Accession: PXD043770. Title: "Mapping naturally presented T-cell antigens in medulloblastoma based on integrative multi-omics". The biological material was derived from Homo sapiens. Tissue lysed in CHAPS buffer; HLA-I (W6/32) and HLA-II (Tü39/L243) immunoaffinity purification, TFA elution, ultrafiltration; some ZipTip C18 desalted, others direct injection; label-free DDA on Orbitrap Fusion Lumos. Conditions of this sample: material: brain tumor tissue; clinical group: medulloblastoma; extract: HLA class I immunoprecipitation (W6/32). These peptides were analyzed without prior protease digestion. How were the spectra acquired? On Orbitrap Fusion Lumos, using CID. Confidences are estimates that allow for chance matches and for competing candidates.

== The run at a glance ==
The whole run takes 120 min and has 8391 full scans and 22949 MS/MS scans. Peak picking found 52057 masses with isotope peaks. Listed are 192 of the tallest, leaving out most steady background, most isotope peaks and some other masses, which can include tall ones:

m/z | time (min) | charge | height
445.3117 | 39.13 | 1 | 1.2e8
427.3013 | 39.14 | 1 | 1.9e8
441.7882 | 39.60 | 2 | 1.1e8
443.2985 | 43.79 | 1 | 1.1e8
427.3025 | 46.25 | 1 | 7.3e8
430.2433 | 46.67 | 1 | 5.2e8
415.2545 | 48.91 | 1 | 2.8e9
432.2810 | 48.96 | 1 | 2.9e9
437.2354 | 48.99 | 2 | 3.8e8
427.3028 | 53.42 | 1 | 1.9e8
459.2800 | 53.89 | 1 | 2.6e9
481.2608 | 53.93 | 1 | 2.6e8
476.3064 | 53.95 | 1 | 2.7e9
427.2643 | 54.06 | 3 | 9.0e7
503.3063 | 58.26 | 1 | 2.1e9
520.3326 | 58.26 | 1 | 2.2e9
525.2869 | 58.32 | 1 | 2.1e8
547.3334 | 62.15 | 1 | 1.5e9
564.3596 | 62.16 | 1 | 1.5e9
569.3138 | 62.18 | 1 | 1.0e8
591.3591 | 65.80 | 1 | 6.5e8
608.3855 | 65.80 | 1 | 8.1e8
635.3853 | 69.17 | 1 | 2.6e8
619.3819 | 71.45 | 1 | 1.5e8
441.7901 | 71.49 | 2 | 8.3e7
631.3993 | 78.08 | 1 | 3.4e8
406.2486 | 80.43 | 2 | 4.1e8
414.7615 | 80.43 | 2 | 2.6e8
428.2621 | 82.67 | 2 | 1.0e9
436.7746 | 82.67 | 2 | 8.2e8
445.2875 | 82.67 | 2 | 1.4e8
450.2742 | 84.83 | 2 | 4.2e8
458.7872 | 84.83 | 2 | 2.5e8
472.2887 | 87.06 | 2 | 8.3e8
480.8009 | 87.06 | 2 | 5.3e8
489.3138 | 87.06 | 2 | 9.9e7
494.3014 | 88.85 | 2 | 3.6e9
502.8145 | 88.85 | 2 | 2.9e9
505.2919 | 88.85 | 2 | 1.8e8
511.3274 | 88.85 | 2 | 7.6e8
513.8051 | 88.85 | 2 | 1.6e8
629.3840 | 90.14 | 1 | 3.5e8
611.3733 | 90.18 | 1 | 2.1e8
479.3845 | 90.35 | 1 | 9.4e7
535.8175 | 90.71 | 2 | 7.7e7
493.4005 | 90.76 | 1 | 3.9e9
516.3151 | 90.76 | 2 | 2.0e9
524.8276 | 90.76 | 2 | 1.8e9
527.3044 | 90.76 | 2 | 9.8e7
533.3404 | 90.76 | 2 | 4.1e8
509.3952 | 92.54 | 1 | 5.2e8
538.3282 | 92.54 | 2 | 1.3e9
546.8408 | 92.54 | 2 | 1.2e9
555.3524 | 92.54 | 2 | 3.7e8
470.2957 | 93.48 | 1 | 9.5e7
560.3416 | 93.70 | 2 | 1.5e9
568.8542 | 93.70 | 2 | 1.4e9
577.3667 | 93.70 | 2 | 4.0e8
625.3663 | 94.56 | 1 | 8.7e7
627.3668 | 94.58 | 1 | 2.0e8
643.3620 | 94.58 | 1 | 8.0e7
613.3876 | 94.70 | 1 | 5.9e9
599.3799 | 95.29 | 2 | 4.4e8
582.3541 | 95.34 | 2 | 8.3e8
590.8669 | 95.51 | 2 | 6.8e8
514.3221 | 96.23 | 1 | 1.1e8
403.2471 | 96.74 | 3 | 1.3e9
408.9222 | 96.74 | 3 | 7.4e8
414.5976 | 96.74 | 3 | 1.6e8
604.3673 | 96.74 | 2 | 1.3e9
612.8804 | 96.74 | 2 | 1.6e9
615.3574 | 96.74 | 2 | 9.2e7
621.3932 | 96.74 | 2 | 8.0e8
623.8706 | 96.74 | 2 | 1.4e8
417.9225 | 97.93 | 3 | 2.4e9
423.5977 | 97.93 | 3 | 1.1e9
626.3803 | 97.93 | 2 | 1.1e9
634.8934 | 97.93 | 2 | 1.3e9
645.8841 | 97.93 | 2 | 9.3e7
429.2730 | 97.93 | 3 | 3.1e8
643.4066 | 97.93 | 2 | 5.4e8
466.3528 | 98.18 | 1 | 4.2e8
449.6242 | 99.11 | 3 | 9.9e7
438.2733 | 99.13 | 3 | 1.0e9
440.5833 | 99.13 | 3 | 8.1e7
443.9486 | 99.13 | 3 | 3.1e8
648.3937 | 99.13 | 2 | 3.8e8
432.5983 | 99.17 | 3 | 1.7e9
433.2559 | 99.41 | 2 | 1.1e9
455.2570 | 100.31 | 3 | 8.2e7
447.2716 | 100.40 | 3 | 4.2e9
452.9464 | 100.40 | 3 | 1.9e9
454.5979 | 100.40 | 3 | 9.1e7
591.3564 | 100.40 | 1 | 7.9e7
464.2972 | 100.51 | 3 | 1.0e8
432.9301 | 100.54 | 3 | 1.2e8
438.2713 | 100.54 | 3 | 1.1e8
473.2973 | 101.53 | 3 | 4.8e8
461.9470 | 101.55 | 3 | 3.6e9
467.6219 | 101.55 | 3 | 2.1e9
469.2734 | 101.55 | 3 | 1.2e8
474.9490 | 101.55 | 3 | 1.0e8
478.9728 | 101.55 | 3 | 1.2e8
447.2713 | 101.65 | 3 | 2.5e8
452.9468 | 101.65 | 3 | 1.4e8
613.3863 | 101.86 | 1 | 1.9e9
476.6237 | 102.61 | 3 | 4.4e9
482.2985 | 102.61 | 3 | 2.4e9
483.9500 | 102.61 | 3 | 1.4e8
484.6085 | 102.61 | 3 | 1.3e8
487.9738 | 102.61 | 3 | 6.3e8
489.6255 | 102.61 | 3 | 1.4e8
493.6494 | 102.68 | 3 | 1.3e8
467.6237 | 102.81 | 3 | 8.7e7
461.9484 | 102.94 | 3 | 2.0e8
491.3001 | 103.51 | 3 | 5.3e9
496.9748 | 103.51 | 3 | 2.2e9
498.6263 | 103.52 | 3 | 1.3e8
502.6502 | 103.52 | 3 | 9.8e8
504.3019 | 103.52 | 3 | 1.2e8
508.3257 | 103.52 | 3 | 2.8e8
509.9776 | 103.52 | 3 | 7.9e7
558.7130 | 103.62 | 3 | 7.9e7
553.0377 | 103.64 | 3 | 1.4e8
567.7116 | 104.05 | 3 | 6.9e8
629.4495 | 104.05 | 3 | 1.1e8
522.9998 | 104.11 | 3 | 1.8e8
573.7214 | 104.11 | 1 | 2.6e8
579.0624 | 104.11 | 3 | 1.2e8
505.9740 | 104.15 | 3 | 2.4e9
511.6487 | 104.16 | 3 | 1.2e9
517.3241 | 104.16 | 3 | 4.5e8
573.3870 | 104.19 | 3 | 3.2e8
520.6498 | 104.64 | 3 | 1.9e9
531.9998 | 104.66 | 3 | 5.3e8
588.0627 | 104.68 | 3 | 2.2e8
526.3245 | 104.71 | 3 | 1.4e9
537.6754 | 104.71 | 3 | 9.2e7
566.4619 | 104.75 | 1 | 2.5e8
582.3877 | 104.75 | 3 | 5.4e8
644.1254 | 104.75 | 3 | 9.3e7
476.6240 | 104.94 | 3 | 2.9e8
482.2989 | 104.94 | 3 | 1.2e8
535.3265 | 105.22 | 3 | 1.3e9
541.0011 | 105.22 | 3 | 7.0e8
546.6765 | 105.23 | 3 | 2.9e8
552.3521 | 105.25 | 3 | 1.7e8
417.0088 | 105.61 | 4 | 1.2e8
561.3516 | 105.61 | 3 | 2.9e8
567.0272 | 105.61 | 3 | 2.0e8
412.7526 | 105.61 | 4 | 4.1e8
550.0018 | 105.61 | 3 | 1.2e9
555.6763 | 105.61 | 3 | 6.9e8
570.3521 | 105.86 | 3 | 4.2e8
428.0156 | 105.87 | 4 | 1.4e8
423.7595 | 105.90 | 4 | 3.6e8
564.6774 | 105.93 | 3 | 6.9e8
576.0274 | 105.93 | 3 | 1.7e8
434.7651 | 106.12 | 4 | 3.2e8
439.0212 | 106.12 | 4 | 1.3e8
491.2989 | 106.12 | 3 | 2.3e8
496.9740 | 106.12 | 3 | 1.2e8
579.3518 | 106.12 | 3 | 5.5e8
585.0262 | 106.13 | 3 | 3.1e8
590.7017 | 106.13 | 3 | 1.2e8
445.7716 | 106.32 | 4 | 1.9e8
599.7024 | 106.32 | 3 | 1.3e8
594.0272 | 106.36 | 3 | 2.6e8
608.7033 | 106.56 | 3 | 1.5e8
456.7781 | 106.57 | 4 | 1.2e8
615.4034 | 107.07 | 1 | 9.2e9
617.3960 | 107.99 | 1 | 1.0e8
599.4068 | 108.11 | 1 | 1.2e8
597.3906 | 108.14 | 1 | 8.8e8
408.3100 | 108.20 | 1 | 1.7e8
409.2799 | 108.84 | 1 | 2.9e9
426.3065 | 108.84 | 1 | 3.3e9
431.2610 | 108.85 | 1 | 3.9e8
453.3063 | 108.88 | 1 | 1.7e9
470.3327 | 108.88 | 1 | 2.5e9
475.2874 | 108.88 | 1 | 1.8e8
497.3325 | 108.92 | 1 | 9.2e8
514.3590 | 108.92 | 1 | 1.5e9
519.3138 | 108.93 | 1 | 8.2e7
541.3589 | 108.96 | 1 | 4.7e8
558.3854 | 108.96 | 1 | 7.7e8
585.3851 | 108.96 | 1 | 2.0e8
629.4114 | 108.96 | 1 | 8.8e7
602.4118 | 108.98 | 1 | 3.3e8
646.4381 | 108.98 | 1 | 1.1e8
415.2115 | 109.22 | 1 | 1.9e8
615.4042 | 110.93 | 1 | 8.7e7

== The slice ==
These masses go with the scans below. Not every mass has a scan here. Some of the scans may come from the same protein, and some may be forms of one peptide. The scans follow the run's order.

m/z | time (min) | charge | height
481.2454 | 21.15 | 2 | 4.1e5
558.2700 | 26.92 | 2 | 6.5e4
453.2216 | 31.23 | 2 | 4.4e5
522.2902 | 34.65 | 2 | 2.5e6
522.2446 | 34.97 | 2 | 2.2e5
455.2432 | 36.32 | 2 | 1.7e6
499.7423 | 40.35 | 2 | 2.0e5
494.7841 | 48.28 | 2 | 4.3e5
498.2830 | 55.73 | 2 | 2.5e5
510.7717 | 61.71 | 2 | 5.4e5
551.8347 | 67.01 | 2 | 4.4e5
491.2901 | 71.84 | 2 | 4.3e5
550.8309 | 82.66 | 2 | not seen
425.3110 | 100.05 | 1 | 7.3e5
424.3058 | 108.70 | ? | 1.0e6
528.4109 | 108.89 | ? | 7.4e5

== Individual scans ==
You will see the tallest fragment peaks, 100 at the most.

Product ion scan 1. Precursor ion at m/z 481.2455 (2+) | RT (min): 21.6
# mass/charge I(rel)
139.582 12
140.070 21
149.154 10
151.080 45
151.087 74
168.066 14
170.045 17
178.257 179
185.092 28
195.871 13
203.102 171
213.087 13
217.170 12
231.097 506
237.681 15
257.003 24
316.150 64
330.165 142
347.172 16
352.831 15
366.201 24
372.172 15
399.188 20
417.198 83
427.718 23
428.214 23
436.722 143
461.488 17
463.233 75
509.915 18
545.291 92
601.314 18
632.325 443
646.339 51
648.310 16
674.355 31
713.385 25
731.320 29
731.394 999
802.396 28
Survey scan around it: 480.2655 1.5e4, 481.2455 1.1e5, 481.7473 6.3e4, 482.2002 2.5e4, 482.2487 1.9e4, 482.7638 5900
Peptide call: TEVSKTPEA
Reliability: 99%
Protein: Melanoma-associated antigen D2 (MAGED2, Q9UNF1)
Matched peaks: 316.150: y3 | 632.325: y6 | 731.394: y7 | 366.201: y7++ | 231.097: b2 | 330.165: b3 | 417.198: b4 | 545.291: b5 | 646.339: b6 | 436.722: b8++ | 713.385: y7-H2O | 213.087: b2-H2O | 399.188: b4-H2O | 427.718: b8-H2O++ | 203.102: a2

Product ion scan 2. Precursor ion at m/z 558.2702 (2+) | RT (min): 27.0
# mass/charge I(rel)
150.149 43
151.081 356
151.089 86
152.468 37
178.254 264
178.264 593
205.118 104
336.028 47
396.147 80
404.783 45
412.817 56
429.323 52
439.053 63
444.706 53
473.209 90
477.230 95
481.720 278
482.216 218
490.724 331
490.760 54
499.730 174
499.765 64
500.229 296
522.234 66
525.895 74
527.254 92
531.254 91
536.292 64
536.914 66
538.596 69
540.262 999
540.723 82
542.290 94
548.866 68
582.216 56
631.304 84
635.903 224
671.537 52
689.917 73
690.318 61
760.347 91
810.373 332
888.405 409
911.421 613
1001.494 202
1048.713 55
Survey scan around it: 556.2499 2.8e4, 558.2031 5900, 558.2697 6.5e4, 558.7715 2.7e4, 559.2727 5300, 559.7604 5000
Peptide call: NLQEHSTTSV
Reliability: 99%
Protein: Lysine-specific demethylase 9 (RSBN1, Q5VWQ0)
Matched peaks: 205.118: y2 | 631.304: y6 | 760.347: y7 | 888.405: y8 | 444.706: y8++ | 1001.494: y9 | 810.373: b7 | 911.421: b8 | 499.730: b9++ | 490.724: b9-H2O++

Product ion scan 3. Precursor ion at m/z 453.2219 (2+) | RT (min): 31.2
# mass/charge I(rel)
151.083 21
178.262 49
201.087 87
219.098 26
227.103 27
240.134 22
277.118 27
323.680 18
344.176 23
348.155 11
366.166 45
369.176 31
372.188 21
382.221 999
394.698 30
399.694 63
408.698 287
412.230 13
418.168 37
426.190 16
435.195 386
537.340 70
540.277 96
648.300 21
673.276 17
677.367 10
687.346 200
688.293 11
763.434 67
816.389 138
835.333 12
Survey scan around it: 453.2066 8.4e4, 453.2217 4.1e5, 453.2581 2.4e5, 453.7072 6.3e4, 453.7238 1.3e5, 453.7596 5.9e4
Peptide call: KEGGPAFEA
Reliability: 99%
Protein: Rho GTPase-activating protein 21 (ARHGAP21, Q5T5U3)
Matched peaks: 219.098: y2 | 366.166: y3 | 648.300: y7 | 372.188: b4 | 540.277: b6 | 687.346: b7 | 344.176: b7++ | 816.389: b8 | 408.698: b8++ | 201.087: y2-H2O | 348.155: y3-H2O | 240.134: b2-H2O | 399.694: b8-H2O++

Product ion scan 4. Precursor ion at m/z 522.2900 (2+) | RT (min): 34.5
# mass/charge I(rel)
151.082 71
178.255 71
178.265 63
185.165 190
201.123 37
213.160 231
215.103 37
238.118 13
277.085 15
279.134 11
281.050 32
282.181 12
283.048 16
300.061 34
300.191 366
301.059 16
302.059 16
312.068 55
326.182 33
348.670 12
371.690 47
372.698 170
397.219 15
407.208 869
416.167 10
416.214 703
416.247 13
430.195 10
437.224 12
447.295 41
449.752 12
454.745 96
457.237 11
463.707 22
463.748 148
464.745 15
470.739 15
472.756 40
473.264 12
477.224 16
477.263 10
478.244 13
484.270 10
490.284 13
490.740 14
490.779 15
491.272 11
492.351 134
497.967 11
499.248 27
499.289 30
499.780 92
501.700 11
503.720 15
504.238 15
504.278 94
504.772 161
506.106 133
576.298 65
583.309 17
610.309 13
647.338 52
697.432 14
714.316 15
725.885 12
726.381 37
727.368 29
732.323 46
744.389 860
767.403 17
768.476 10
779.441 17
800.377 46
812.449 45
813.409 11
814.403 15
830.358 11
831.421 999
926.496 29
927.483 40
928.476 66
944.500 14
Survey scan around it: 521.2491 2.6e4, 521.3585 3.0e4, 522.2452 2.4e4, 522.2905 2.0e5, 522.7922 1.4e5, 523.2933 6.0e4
Peptide call: VLSPADKTNV
Reliability: 99%
Protein: Hemoglobin subunit alpha (HBA1, P69905) (or a close relative)
Matched peaks: 576.298: y5 | 647.338: y6 | 744.389: y7 | 372.698: y7++ | 831.421: y8 | 416.214: y8++ | 944.500: y9 | 472.756: y9++ | 213.160: b2 | 300.191: b3 | 583.309: b6 | 812.449: b8 | 926.496: b9 | 463.748: b9++ | 215.103: y2-NH3 | 726.381: y7-H2O | 727.368: y7-NH3 | 813.409: y8-H2O | 407.208: y8-H2O++ | 927.483: y9-NH3 | 282.181: b3-H2O | 454.745: b9-H2O++ | 185.165: a2 | 201.123: internal-LS

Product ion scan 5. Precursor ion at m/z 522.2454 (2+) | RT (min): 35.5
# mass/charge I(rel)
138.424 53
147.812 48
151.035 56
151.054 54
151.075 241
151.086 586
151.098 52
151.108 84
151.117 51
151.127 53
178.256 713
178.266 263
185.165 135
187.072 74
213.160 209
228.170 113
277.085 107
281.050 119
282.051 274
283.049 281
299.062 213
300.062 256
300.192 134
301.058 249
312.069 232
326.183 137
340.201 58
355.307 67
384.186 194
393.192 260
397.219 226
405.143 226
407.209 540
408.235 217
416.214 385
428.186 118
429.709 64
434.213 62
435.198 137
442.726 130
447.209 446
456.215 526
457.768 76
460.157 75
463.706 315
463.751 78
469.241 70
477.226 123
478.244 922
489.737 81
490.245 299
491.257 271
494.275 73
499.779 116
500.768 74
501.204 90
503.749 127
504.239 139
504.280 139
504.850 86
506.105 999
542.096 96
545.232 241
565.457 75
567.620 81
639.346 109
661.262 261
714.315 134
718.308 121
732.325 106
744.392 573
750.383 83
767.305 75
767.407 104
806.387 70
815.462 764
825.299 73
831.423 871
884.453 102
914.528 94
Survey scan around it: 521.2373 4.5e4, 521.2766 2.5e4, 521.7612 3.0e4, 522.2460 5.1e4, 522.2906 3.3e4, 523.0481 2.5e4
Peptide call: M(ox)EQELAHAV
Reliability: 90%
Protein: Diacylglycerol kinase delta (DGKD, Q16760)
Matched peaks: 326.183: y3 | 397.219: y4 | 639.346: y6 | 767.407: y7 | 277.085: b2 | 405.143: b3 | 718.308: b6 | 428.186: b7++ | 463.706: b8++ | 750.383: y7-NH3 | 490.245: parent-CH4SO++

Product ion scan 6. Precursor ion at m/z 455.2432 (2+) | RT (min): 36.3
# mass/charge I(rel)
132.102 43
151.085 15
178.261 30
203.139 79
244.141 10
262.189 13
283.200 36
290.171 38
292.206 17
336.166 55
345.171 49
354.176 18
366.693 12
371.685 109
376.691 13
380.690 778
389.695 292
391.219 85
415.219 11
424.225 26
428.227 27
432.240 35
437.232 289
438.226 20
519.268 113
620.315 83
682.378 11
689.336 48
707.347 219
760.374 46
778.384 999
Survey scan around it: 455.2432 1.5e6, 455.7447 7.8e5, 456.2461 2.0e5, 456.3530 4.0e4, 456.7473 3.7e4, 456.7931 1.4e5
Peptide call: RSFQTSAI
Reliability: 99%
Protein: ATP synthase F(0) complex subunit C2, mitochondrial (ATP5MC2, Q06055)
Matched peaks: 132.102: y1 | 203.139: y2 | 290.171: y3 | 391.219: y4 | 244.141: b2 | 519.268: b4 | 620.315: b5 | 707.347: b6 | 354.176: b6++ | 778.384: b7 | 389.695: b7++ | 689.336: b6-H2O | 345.171: b6-H2O++ | 760.374: b7-H2O | 380.690: b7-H2O++

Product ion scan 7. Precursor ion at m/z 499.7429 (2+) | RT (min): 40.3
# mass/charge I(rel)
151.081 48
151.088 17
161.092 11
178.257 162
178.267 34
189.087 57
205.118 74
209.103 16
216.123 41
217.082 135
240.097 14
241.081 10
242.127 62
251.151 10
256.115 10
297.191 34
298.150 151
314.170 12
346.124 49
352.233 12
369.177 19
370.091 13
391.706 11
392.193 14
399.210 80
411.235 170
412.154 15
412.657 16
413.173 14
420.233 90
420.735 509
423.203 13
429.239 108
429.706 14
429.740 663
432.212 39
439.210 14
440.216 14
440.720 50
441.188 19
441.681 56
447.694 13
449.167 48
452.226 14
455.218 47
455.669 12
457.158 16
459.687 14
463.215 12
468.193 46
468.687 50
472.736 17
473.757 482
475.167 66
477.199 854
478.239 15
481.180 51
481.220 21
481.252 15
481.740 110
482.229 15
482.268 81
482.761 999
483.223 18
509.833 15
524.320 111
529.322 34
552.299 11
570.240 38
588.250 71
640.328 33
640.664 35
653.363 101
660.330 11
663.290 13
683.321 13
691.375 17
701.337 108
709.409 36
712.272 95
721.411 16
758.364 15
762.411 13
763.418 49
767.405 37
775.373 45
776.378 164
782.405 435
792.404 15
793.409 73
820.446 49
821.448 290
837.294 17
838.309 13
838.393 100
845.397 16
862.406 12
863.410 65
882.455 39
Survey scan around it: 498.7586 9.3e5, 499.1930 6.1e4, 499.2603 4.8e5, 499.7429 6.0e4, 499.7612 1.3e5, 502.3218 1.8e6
Peptide call: SEEEILHAA
Reliability: 99%
Protein: Laminin subunit gamma-3 (LAMC3, Q9Y6N6)
Matched peaks: 161.092: y2 | 298.150: y3 | 411.235: y4 | 524.320: y5 | 653.363: y6 | 782.405: y7 | 391.706: y7++ | 217.082: b2 | 346.124: b3 | 475.167: b4 | 588.250: b5 | 701.337: b6 | 838.393: b7 | 455.218: b8++ | 457.158: b4-H2O | 570.240: b5-H2O | 683.321: b6-H2O | 189.087: a2

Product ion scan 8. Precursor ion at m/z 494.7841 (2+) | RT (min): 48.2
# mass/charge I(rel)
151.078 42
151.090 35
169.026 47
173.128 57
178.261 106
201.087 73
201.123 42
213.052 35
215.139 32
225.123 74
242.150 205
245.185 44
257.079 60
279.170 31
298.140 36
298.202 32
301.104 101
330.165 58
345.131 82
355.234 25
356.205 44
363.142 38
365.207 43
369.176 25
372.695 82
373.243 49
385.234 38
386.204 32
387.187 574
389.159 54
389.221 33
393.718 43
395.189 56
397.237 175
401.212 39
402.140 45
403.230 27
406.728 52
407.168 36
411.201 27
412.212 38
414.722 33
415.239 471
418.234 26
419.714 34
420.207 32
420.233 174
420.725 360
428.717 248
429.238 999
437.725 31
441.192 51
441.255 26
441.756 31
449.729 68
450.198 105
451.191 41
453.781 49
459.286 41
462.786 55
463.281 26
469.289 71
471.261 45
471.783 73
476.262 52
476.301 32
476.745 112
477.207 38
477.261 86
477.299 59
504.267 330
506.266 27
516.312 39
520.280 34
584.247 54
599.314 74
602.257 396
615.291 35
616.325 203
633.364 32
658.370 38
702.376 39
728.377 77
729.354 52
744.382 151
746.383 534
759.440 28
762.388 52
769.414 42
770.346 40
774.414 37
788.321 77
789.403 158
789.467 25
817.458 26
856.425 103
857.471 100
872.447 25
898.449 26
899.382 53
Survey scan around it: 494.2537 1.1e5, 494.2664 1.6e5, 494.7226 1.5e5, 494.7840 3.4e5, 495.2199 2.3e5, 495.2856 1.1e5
Peptide call: AQRLM(ox)QLI
Reliability: 99%
Protein: Mediator of RNA polymerase II transcription subunit 12 (MED12, Q93074)
Matched peaks: 245.185: y2 | 373.243: y3 | 520.280: y4 | 633.364: y5 | 789.467: y6 | 356.205: b3 | 469.289: b4 | 616.325: b5 | 744.382: b6 | 372.695: b6++ | 857.471: b7 | 429.238: b7++ | 355.234: y3-H2O | 420.233: b7-H2O++ | 420.725: b7-NH3++ | 462.786: parent-CH4SO++

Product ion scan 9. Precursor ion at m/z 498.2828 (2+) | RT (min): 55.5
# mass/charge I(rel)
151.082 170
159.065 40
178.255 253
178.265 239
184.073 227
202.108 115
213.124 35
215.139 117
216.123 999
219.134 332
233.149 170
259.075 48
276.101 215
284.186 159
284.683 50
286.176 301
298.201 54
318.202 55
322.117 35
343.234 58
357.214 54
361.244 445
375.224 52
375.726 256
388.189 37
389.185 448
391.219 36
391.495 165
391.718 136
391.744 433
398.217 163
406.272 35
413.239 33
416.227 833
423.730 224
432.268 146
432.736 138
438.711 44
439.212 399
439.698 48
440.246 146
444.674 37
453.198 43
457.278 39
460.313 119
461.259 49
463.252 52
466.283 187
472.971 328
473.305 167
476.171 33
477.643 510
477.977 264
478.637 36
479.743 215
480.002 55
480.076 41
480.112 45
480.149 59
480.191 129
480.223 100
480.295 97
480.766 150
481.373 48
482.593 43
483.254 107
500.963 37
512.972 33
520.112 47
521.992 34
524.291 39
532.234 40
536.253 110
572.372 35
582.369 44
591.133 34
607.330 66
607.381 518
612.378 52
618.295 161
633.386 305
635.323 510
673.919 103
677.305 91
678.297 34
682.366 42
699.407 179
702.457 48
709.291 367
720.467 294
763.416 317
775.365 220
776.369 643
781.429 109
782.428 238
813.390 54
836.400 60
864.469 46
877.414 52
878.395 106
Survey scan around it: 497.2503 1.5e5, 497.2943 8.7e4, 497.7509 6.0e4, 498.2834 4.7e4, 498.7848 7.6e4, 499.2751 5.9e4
Peptide call: M(ox)QIFVKTL
Reliability: 99%
Protein: Ubiquitin-ribosomal protein eL40 fusion protein (UBA52, P62987) (or a close relative)
Matched peaks: 233.149: y2 | 361.244: y3 | 460.313: y4 | 607.381: y5 | 720.467: y6 | 276.101: b2 | 389.185: b3 | 536.253: b4 | 635.323: b5 | 763.416: b6 | 864.469: b7 | 432.736: b7++ | 215.139: y2-H2O | 343.234: y3-H2O | 702.457: y6-H2O | 259.075: b2-NH3 | 618.295: b5-NH3 | 423.730: b7-H2O++ | 607.330: a5 | 466.283: parent-CH4SO++

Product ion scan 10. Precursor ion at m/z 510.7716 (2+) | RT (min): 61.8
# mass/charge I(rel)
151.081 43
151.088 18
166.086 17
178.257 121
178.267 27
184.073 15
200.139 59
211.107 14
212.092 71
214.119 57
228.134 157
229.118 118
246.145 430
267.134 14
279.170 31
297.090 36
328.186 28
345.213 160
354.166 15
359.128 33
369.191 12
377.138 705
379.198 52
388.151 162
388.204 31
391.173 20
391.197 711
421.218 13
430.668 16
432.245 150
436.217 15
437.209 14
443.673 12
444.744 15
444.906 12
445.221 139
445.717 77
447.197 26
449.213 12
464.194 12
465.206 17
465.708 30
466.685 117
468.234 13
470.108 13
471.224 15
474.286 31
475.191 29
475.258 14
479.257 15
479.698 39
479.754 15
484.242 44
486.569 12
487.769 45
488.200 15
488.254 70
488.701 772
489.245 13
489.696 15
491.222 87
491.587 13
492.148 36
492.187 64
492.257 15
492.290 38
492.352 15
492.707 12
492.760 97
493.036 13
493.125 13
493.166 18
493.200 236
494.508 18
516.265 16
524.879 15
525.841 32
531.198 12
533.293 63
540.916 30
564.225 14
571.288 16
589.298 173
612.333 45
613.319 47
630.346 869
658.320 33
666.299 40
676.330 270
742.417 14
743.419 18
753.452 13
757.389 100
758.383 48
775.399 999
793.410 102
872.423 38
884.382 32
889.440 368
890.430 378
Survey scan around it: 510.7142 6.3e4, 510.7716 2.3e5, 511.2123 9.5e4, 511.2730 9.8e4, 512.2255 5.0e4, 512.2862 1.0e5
Peptide call: VQYPTSVNI
Reliability: 99%
Protein: Laminin subunit gamma-3 (LAMC3, Q9Y6N6)
Matched peaks: 246.145: y2 | 345.213: y3 | 432.245: y4 | 533.293: y5 | 630.346: y6 | 793.410: y7 | 228.134: b2 | 391.197: b3 | 488.254: b4 | 589.298: b5 | 676.330: b6 | 775.399: b7 | 889.440: b8 | 229.118: y2-NH3 | 328.186: y3-NH3 | 516.265: y5-NH3 | 612.333: y6-H2O | 613.319: y6-NH3 | 211.107: b2-NH3 | 471.224: b4-NH3 | 571.288: b5-H2O | 658.320: b6-H2O | 757.389: b7-H2O | 872.423: b8-NH3 | 200.139: a2 | 214.119: internal-VN

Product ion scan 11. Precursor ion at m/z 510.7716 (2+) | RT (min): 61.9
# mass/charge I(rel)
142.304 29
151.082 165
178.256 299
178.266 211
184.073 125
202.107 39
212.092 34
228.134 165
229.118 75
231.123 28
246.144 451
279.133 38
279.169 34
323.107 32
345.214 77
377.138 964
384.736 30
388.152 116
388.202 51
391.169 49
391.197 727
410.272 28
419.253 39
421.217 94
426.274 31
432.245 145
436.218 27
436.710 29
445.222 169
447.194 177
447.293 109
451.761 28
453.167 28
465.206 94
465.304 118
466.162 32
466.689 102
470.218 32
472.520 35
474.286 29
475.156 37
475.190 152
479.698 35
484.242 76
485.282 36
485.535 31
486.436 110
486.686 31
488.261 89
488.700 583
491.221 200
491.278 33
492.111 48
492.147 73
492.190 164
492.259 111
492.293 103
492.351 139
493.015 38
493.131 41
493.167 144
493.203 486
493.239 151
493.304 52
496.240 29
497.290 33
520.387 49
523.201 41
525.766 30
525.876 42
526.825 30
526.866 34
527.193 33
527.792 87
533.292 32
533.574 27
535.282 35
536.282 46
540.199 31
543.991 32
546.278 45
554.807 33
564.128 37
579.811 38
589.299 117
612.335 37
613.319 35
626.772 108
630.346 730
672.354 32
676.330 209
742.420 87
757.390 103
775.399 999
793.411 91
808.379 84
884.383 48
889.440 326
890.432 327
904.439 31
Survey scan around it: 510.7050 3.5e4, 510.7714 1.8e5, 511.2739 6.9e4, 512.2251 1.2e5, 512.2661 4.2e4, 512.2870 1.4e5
The same precursor as scan 10 and at about the same time. The peaks in common include scan 10's b7, b8, y2, y3, y4, y5, y6 and y7.
Peptide call: VQYPTSVNI
Reliability: 99%
Protein: Laminin subunit gamma-3 (LAMC3, Q9Y6N6)
Matched peaks: 246.144: y2 | 345.214: y3 | 432.245: y4 | 533.292: y5 | 630.346: y6 | 793.411: y7 | 228.134: b2 | 391.197: b3 | 589.299: b5 | 676.330: b6 | 775.399: b7 | 889.440: b8 | 229.118: y2-NH3 | 612.335: y6-H2O | 613.319: y6-NH3 | 904.439: y8-NH3 | 757.390: b7-H2O

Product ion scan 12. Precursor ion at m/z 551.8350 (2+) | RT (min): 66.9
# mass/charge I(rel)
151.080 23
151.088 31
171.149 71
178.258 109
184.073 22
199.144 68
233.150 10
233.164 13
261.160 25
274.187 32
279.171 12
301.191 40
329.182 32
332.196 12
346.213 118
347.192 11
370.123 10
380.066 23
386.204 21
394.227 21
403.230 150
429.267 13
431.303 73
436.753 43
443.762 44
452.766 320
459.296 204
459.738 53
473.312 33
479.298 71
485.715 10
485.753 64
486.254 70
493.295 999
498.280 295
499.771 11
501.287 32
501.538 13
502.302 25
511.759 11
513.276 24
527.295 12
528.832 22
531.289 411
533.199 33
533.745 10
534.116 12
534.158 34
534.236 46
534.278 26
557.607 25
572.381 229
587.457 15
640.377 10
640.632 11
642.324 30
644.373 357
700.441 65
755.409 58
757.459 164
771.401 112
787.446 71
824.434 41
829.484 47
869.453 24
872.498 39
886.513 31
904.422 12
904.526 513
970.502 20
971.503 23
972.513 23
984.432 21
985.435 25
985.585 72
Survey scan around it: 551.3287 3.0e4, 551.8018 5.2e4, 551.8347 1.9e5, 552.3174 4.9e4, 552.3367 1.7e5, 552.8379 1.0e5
Peptide call: VVFLIQERV
Reliability: 99%
Protein: Phospholipid-transporting ATPase ABCA1 (ABCA1, O95477)
Matched peaks: 274.187: y2 | 403.230: y3 | 531.289: y4 | 644.373: y5 | 757.459: y6 | 904.526: y7 | 452.766: y7++ | 502.302: y8++ | 199.144: b2 | 346.213: b3 | 459.296: b4 | 572.381: b5 | 700.441: b6 | 829.484: b7 | 985.585: b8 | 493.295: b8++ | 386.204: y3-NH3 | 513.276: y4-H2O | 886.513: y7-H2O | 443.762: y7-H2O++ | 171.149: a2 | 431.303: a4 | 233.164: internal-FL-CO | 261.160: internal-FL | 473.312: internal-VFLI | 527.295: internal-IQER

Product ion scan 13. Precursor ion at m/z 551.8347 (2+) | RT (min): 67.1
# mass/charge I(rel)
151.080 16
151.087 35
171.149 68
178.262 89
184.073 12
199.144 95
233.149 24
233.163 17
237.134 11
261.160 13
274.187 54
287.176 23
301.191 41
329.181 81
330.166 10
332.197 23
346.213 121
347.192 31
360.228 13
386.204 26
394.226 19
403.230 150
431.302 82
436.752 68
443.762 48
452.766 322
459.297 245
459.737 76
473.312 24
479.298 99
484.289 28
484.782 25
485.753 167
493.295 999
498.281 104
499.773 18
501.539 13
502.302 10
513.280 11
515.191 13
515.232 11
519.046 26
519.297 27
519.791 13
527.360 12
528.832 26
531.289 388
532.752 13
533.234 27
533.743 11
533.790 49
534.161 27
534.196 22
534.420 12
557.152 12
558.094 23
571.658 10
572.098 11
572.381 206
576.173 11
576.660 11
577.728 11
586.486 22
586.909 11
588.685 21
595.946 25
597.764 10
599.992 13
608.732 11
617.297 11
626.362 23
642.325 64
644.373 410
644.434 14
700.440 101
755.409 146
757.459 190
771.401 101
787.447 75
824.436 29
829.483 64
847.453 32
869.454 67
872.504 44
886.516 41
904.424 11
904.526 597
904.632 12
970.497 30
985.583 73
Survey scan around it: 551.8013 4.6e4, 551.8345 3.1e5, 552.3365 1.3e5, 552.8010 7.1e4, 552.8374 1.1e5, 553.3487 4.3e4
The same precursor as scan 12 and at about the same time. Recurring here: scan 12's y2, y3, y4, y5, y6, y7, y7++ and y8++.
Peptide call: VVFLIQERV
Reliability: 99%
Protein: Phospholipid-transporting ATPase ABCA1 (ABCA1, O95477)
Matched peaks: 274.187: y2 | 403.230: y3 | 531.289: y4 | 644.373: y5 | 757.459: y6 | 904.526: y7 | 452.766: y7++ | 502.302: y8++ | 199.144: b2 | 346.213: b3 | 459.297: b4 | 572.381: b5 | 700.440: b6 | 829.483: b7 | 985.583: b8 | 493.295: b8++ | 386.204: y3-NH3 | 513.280: y4-H2O | 626.362: y5-H2O | 886.516: y7-H2O | 443.762: y7-H2O++ | 484.289: b8-H2O++ | 484.782: b8-NH3++ | 171.149: a2 | 431.302: a4 | 233.163: internal-FL-CO | 261.160: internal-FL | 360.228: internal-VFL | 473.312: internal-VFLI

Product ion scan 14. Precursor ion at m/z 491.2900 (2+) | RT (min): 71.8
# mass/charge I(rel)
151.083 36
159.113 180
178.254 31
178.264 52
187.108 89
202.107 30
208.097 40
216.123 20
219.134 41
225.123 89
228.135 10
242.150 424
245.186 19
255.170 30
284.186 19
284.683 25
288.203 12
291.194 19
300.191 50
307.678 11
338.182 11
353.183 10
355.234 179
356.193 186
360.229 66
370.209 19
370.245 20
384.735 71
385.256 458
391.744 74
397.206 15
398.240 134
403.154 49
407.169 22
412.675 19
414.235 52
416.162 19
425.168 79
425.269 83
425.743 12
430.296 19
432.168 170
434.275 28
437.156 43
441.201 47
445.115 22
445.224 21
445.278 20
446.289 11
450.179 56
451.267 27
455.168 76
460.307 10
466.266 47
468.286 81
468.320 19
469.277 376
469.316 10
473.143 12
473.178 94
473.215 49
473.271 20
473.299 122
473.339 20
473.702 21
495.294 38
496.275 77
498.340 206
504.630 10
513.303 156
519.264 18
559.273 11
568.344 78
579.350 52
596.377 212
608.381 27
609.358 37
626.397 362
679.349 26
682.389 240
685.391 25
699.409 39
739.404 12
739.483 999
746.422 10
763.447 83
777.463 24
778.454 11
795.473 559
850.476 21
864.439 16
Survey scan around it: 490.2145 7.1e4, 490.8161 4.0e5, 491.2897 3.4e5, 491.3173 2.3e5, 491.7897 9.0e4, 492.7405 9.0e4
Peptide call: SVLNVLHSL
Reliability: 99%
Protein: Eukaryotic translation initiation factor 3 subunit L (EIF3L, Q9Y262)
Matched peaks: 219.134: y2 | 356.193: y3 | 469.277: y4 | 568.344: y5 | 682.389: y6 | 795.473: y7 | 398.240: y7++ | 187.108: b2 | 300.191: b3 | 414.235: b4 | 513.303: b5 | 763.447: b7 | 850.476: b8 | 425.743: b8++ | 338.182: y3-H2O | 451.267: y4-H2O | 777.463: y7-H2O | 397.206: b4-NH3 | 495.294: b5-H2O | 496.275: b5-NH3 | 608.381: b6-H2O | 609.358: b6-NH3 | 746.422: b7-NH3 | 159.113: a2
Probable second peptide in the scan: LQLQLPRL [z=2] - 242.150: b2 | 288.203: y2 | 355.234: b3 | 385.256: y3 | 498.340: y4 | 596.377: b5 | 626.397: y5 | 739.483: y6

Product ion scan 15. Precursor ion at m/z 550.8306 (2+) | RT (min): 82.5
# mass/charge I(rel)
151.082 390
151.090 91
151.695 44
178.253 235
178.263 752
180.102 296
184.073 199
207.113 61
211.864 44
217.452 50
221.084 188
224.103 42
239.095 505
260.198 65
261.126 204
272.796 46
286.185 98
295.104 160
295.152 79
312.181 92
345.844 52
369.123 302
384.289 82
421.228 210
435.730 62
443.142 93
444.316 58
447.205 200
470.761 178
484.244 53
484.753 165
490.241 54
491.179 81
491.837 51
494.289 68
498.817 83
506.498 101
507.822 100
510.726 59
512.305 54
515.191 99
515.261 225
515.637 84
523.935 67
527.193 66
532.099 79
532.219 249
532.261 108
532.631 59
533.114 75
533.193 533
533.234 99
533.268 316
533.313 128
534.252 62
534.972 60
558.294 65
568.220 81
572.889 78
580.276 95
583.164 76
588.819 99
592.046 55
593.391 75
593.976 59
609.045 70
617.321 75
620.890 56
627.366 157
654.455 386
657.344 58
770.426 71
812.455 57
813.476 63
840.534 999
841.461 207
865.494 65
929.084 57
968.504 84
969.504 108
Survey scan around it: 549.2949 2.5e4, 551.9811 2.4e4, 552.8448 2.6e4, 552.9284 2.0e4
Peptide call: IM(ox)WPIIAKL
Reliability: 99%
Protein: Bifunctional coenzyme A synthase (COASY, Q13057)
Matched peaks: 260.198: y2 | 444.316: y4 | 654.455: y6 | 840.534: y7 | 494.289: y8++ | 261.126: b2 | 447.205: b3 | 657.344: b5 | 770.426: b6 | 841.461: b7

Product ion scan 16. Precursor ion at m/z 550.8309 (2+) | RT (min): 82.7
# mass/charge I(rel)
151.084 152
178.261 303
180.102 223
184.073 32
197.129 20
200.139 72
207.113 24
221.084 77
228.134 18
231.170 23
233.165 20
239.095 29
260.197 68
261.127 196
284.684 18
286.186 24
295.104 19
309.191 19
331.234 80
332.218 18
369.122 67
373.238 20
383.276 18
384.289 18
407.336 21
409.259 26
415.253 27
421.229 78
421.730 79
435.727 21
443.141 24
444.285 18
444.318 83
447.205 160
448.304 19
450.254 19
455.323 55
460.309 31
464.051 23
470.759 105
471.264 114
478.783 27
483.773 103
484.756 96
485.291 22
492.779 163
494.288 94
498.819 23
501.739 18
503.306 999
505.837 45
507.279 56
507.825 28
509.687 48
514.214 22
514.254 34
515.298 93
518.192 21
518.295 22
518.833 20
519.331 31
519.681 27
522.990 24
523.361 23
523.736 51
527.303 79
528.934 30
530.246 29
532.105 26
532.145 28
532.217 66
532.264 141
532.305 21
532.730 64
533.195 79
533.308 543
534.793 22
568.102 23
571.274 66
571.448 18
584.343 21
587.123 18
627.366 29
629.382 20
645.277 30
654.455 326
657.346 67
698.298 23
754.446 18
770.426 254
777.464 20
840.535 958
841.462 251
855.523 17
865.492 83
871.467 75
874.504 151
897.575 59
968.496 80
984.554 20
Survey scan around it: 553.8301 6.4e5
Same precursor as scan 15 and at about the same time. Recurring here: that scan's b5, b6, b7, y2, y4, y6, y7 and y8++.
Peptide call: IM(ox)WPIIAKL
Reliability: 99%
Protein: Bifunctional coenzyme A synthase (COASY, Q13057)
Matched peaks: 260.197: y2 | 331.234: y3 | 444.318: y4 | 654.455: y6 | 840.535: y7 | 494.288: y8++ | 261.127: b2 | 447.205: b3 | 657.346: b5 | 770.426: b6 | 841.462: b7 | 197.129: b2-CH4SO | 777.464: b7-CH4SO | 518.833: parent-CH4SO++ | 523.361: internal-PIIAK

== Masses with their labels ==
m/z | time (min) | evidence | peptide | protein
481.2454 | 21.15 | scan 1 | TEVSKTPEA | MAGED2
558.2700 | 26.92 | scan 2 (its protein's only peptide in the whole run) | NLQEHSTTSV | RSBN1 (rests on one peptide)
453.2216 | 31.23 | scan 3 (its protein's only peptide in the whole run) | KEGGPAFEA | ARHGAP21 (rests on one peptide)
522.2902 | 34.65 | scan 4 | VLSPADKTNV | HBA1 (or a close relative)
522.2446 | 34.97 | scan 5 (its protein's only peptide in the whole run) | M(ox)EQELAHAV | DGKD (rests on one peptide)
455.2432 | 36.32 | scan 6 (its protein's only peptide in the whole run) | RSFQTSAI | ATP5MC2 (rests on one peptide)
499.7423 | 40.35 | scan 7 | SEEEILHAA | LAMC3
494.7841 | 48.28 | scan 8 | AQRLM(ox)QLI | MED12
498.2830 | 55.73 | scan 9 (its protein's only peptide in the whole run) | M(ox)QIFVKTL | UBA52 (or a close relative) (rests on one peptide)
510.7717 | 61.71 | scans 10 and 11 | VQYPTSVNI | LAMC3
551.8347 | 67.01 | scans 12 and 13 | VVFLIQERV | ABCA1
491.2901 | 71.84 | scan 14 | SVLNVLHSL | EIF3L
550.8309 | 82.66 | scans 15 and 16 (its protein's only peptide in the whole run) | IM(ox)WPIIAKL | COASY (rests on one peptide)
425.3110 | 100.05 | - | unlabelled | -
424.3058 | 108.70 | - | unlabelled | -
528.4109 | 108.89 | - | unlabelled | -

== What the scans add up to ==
- Scans 7, 10 and 11: 2 peptides of Laminin subunit gamma-3 (LAMC3, Q9Y6N6). These scans cover residues 112-120 and 1125-1133 of its 1575 residues.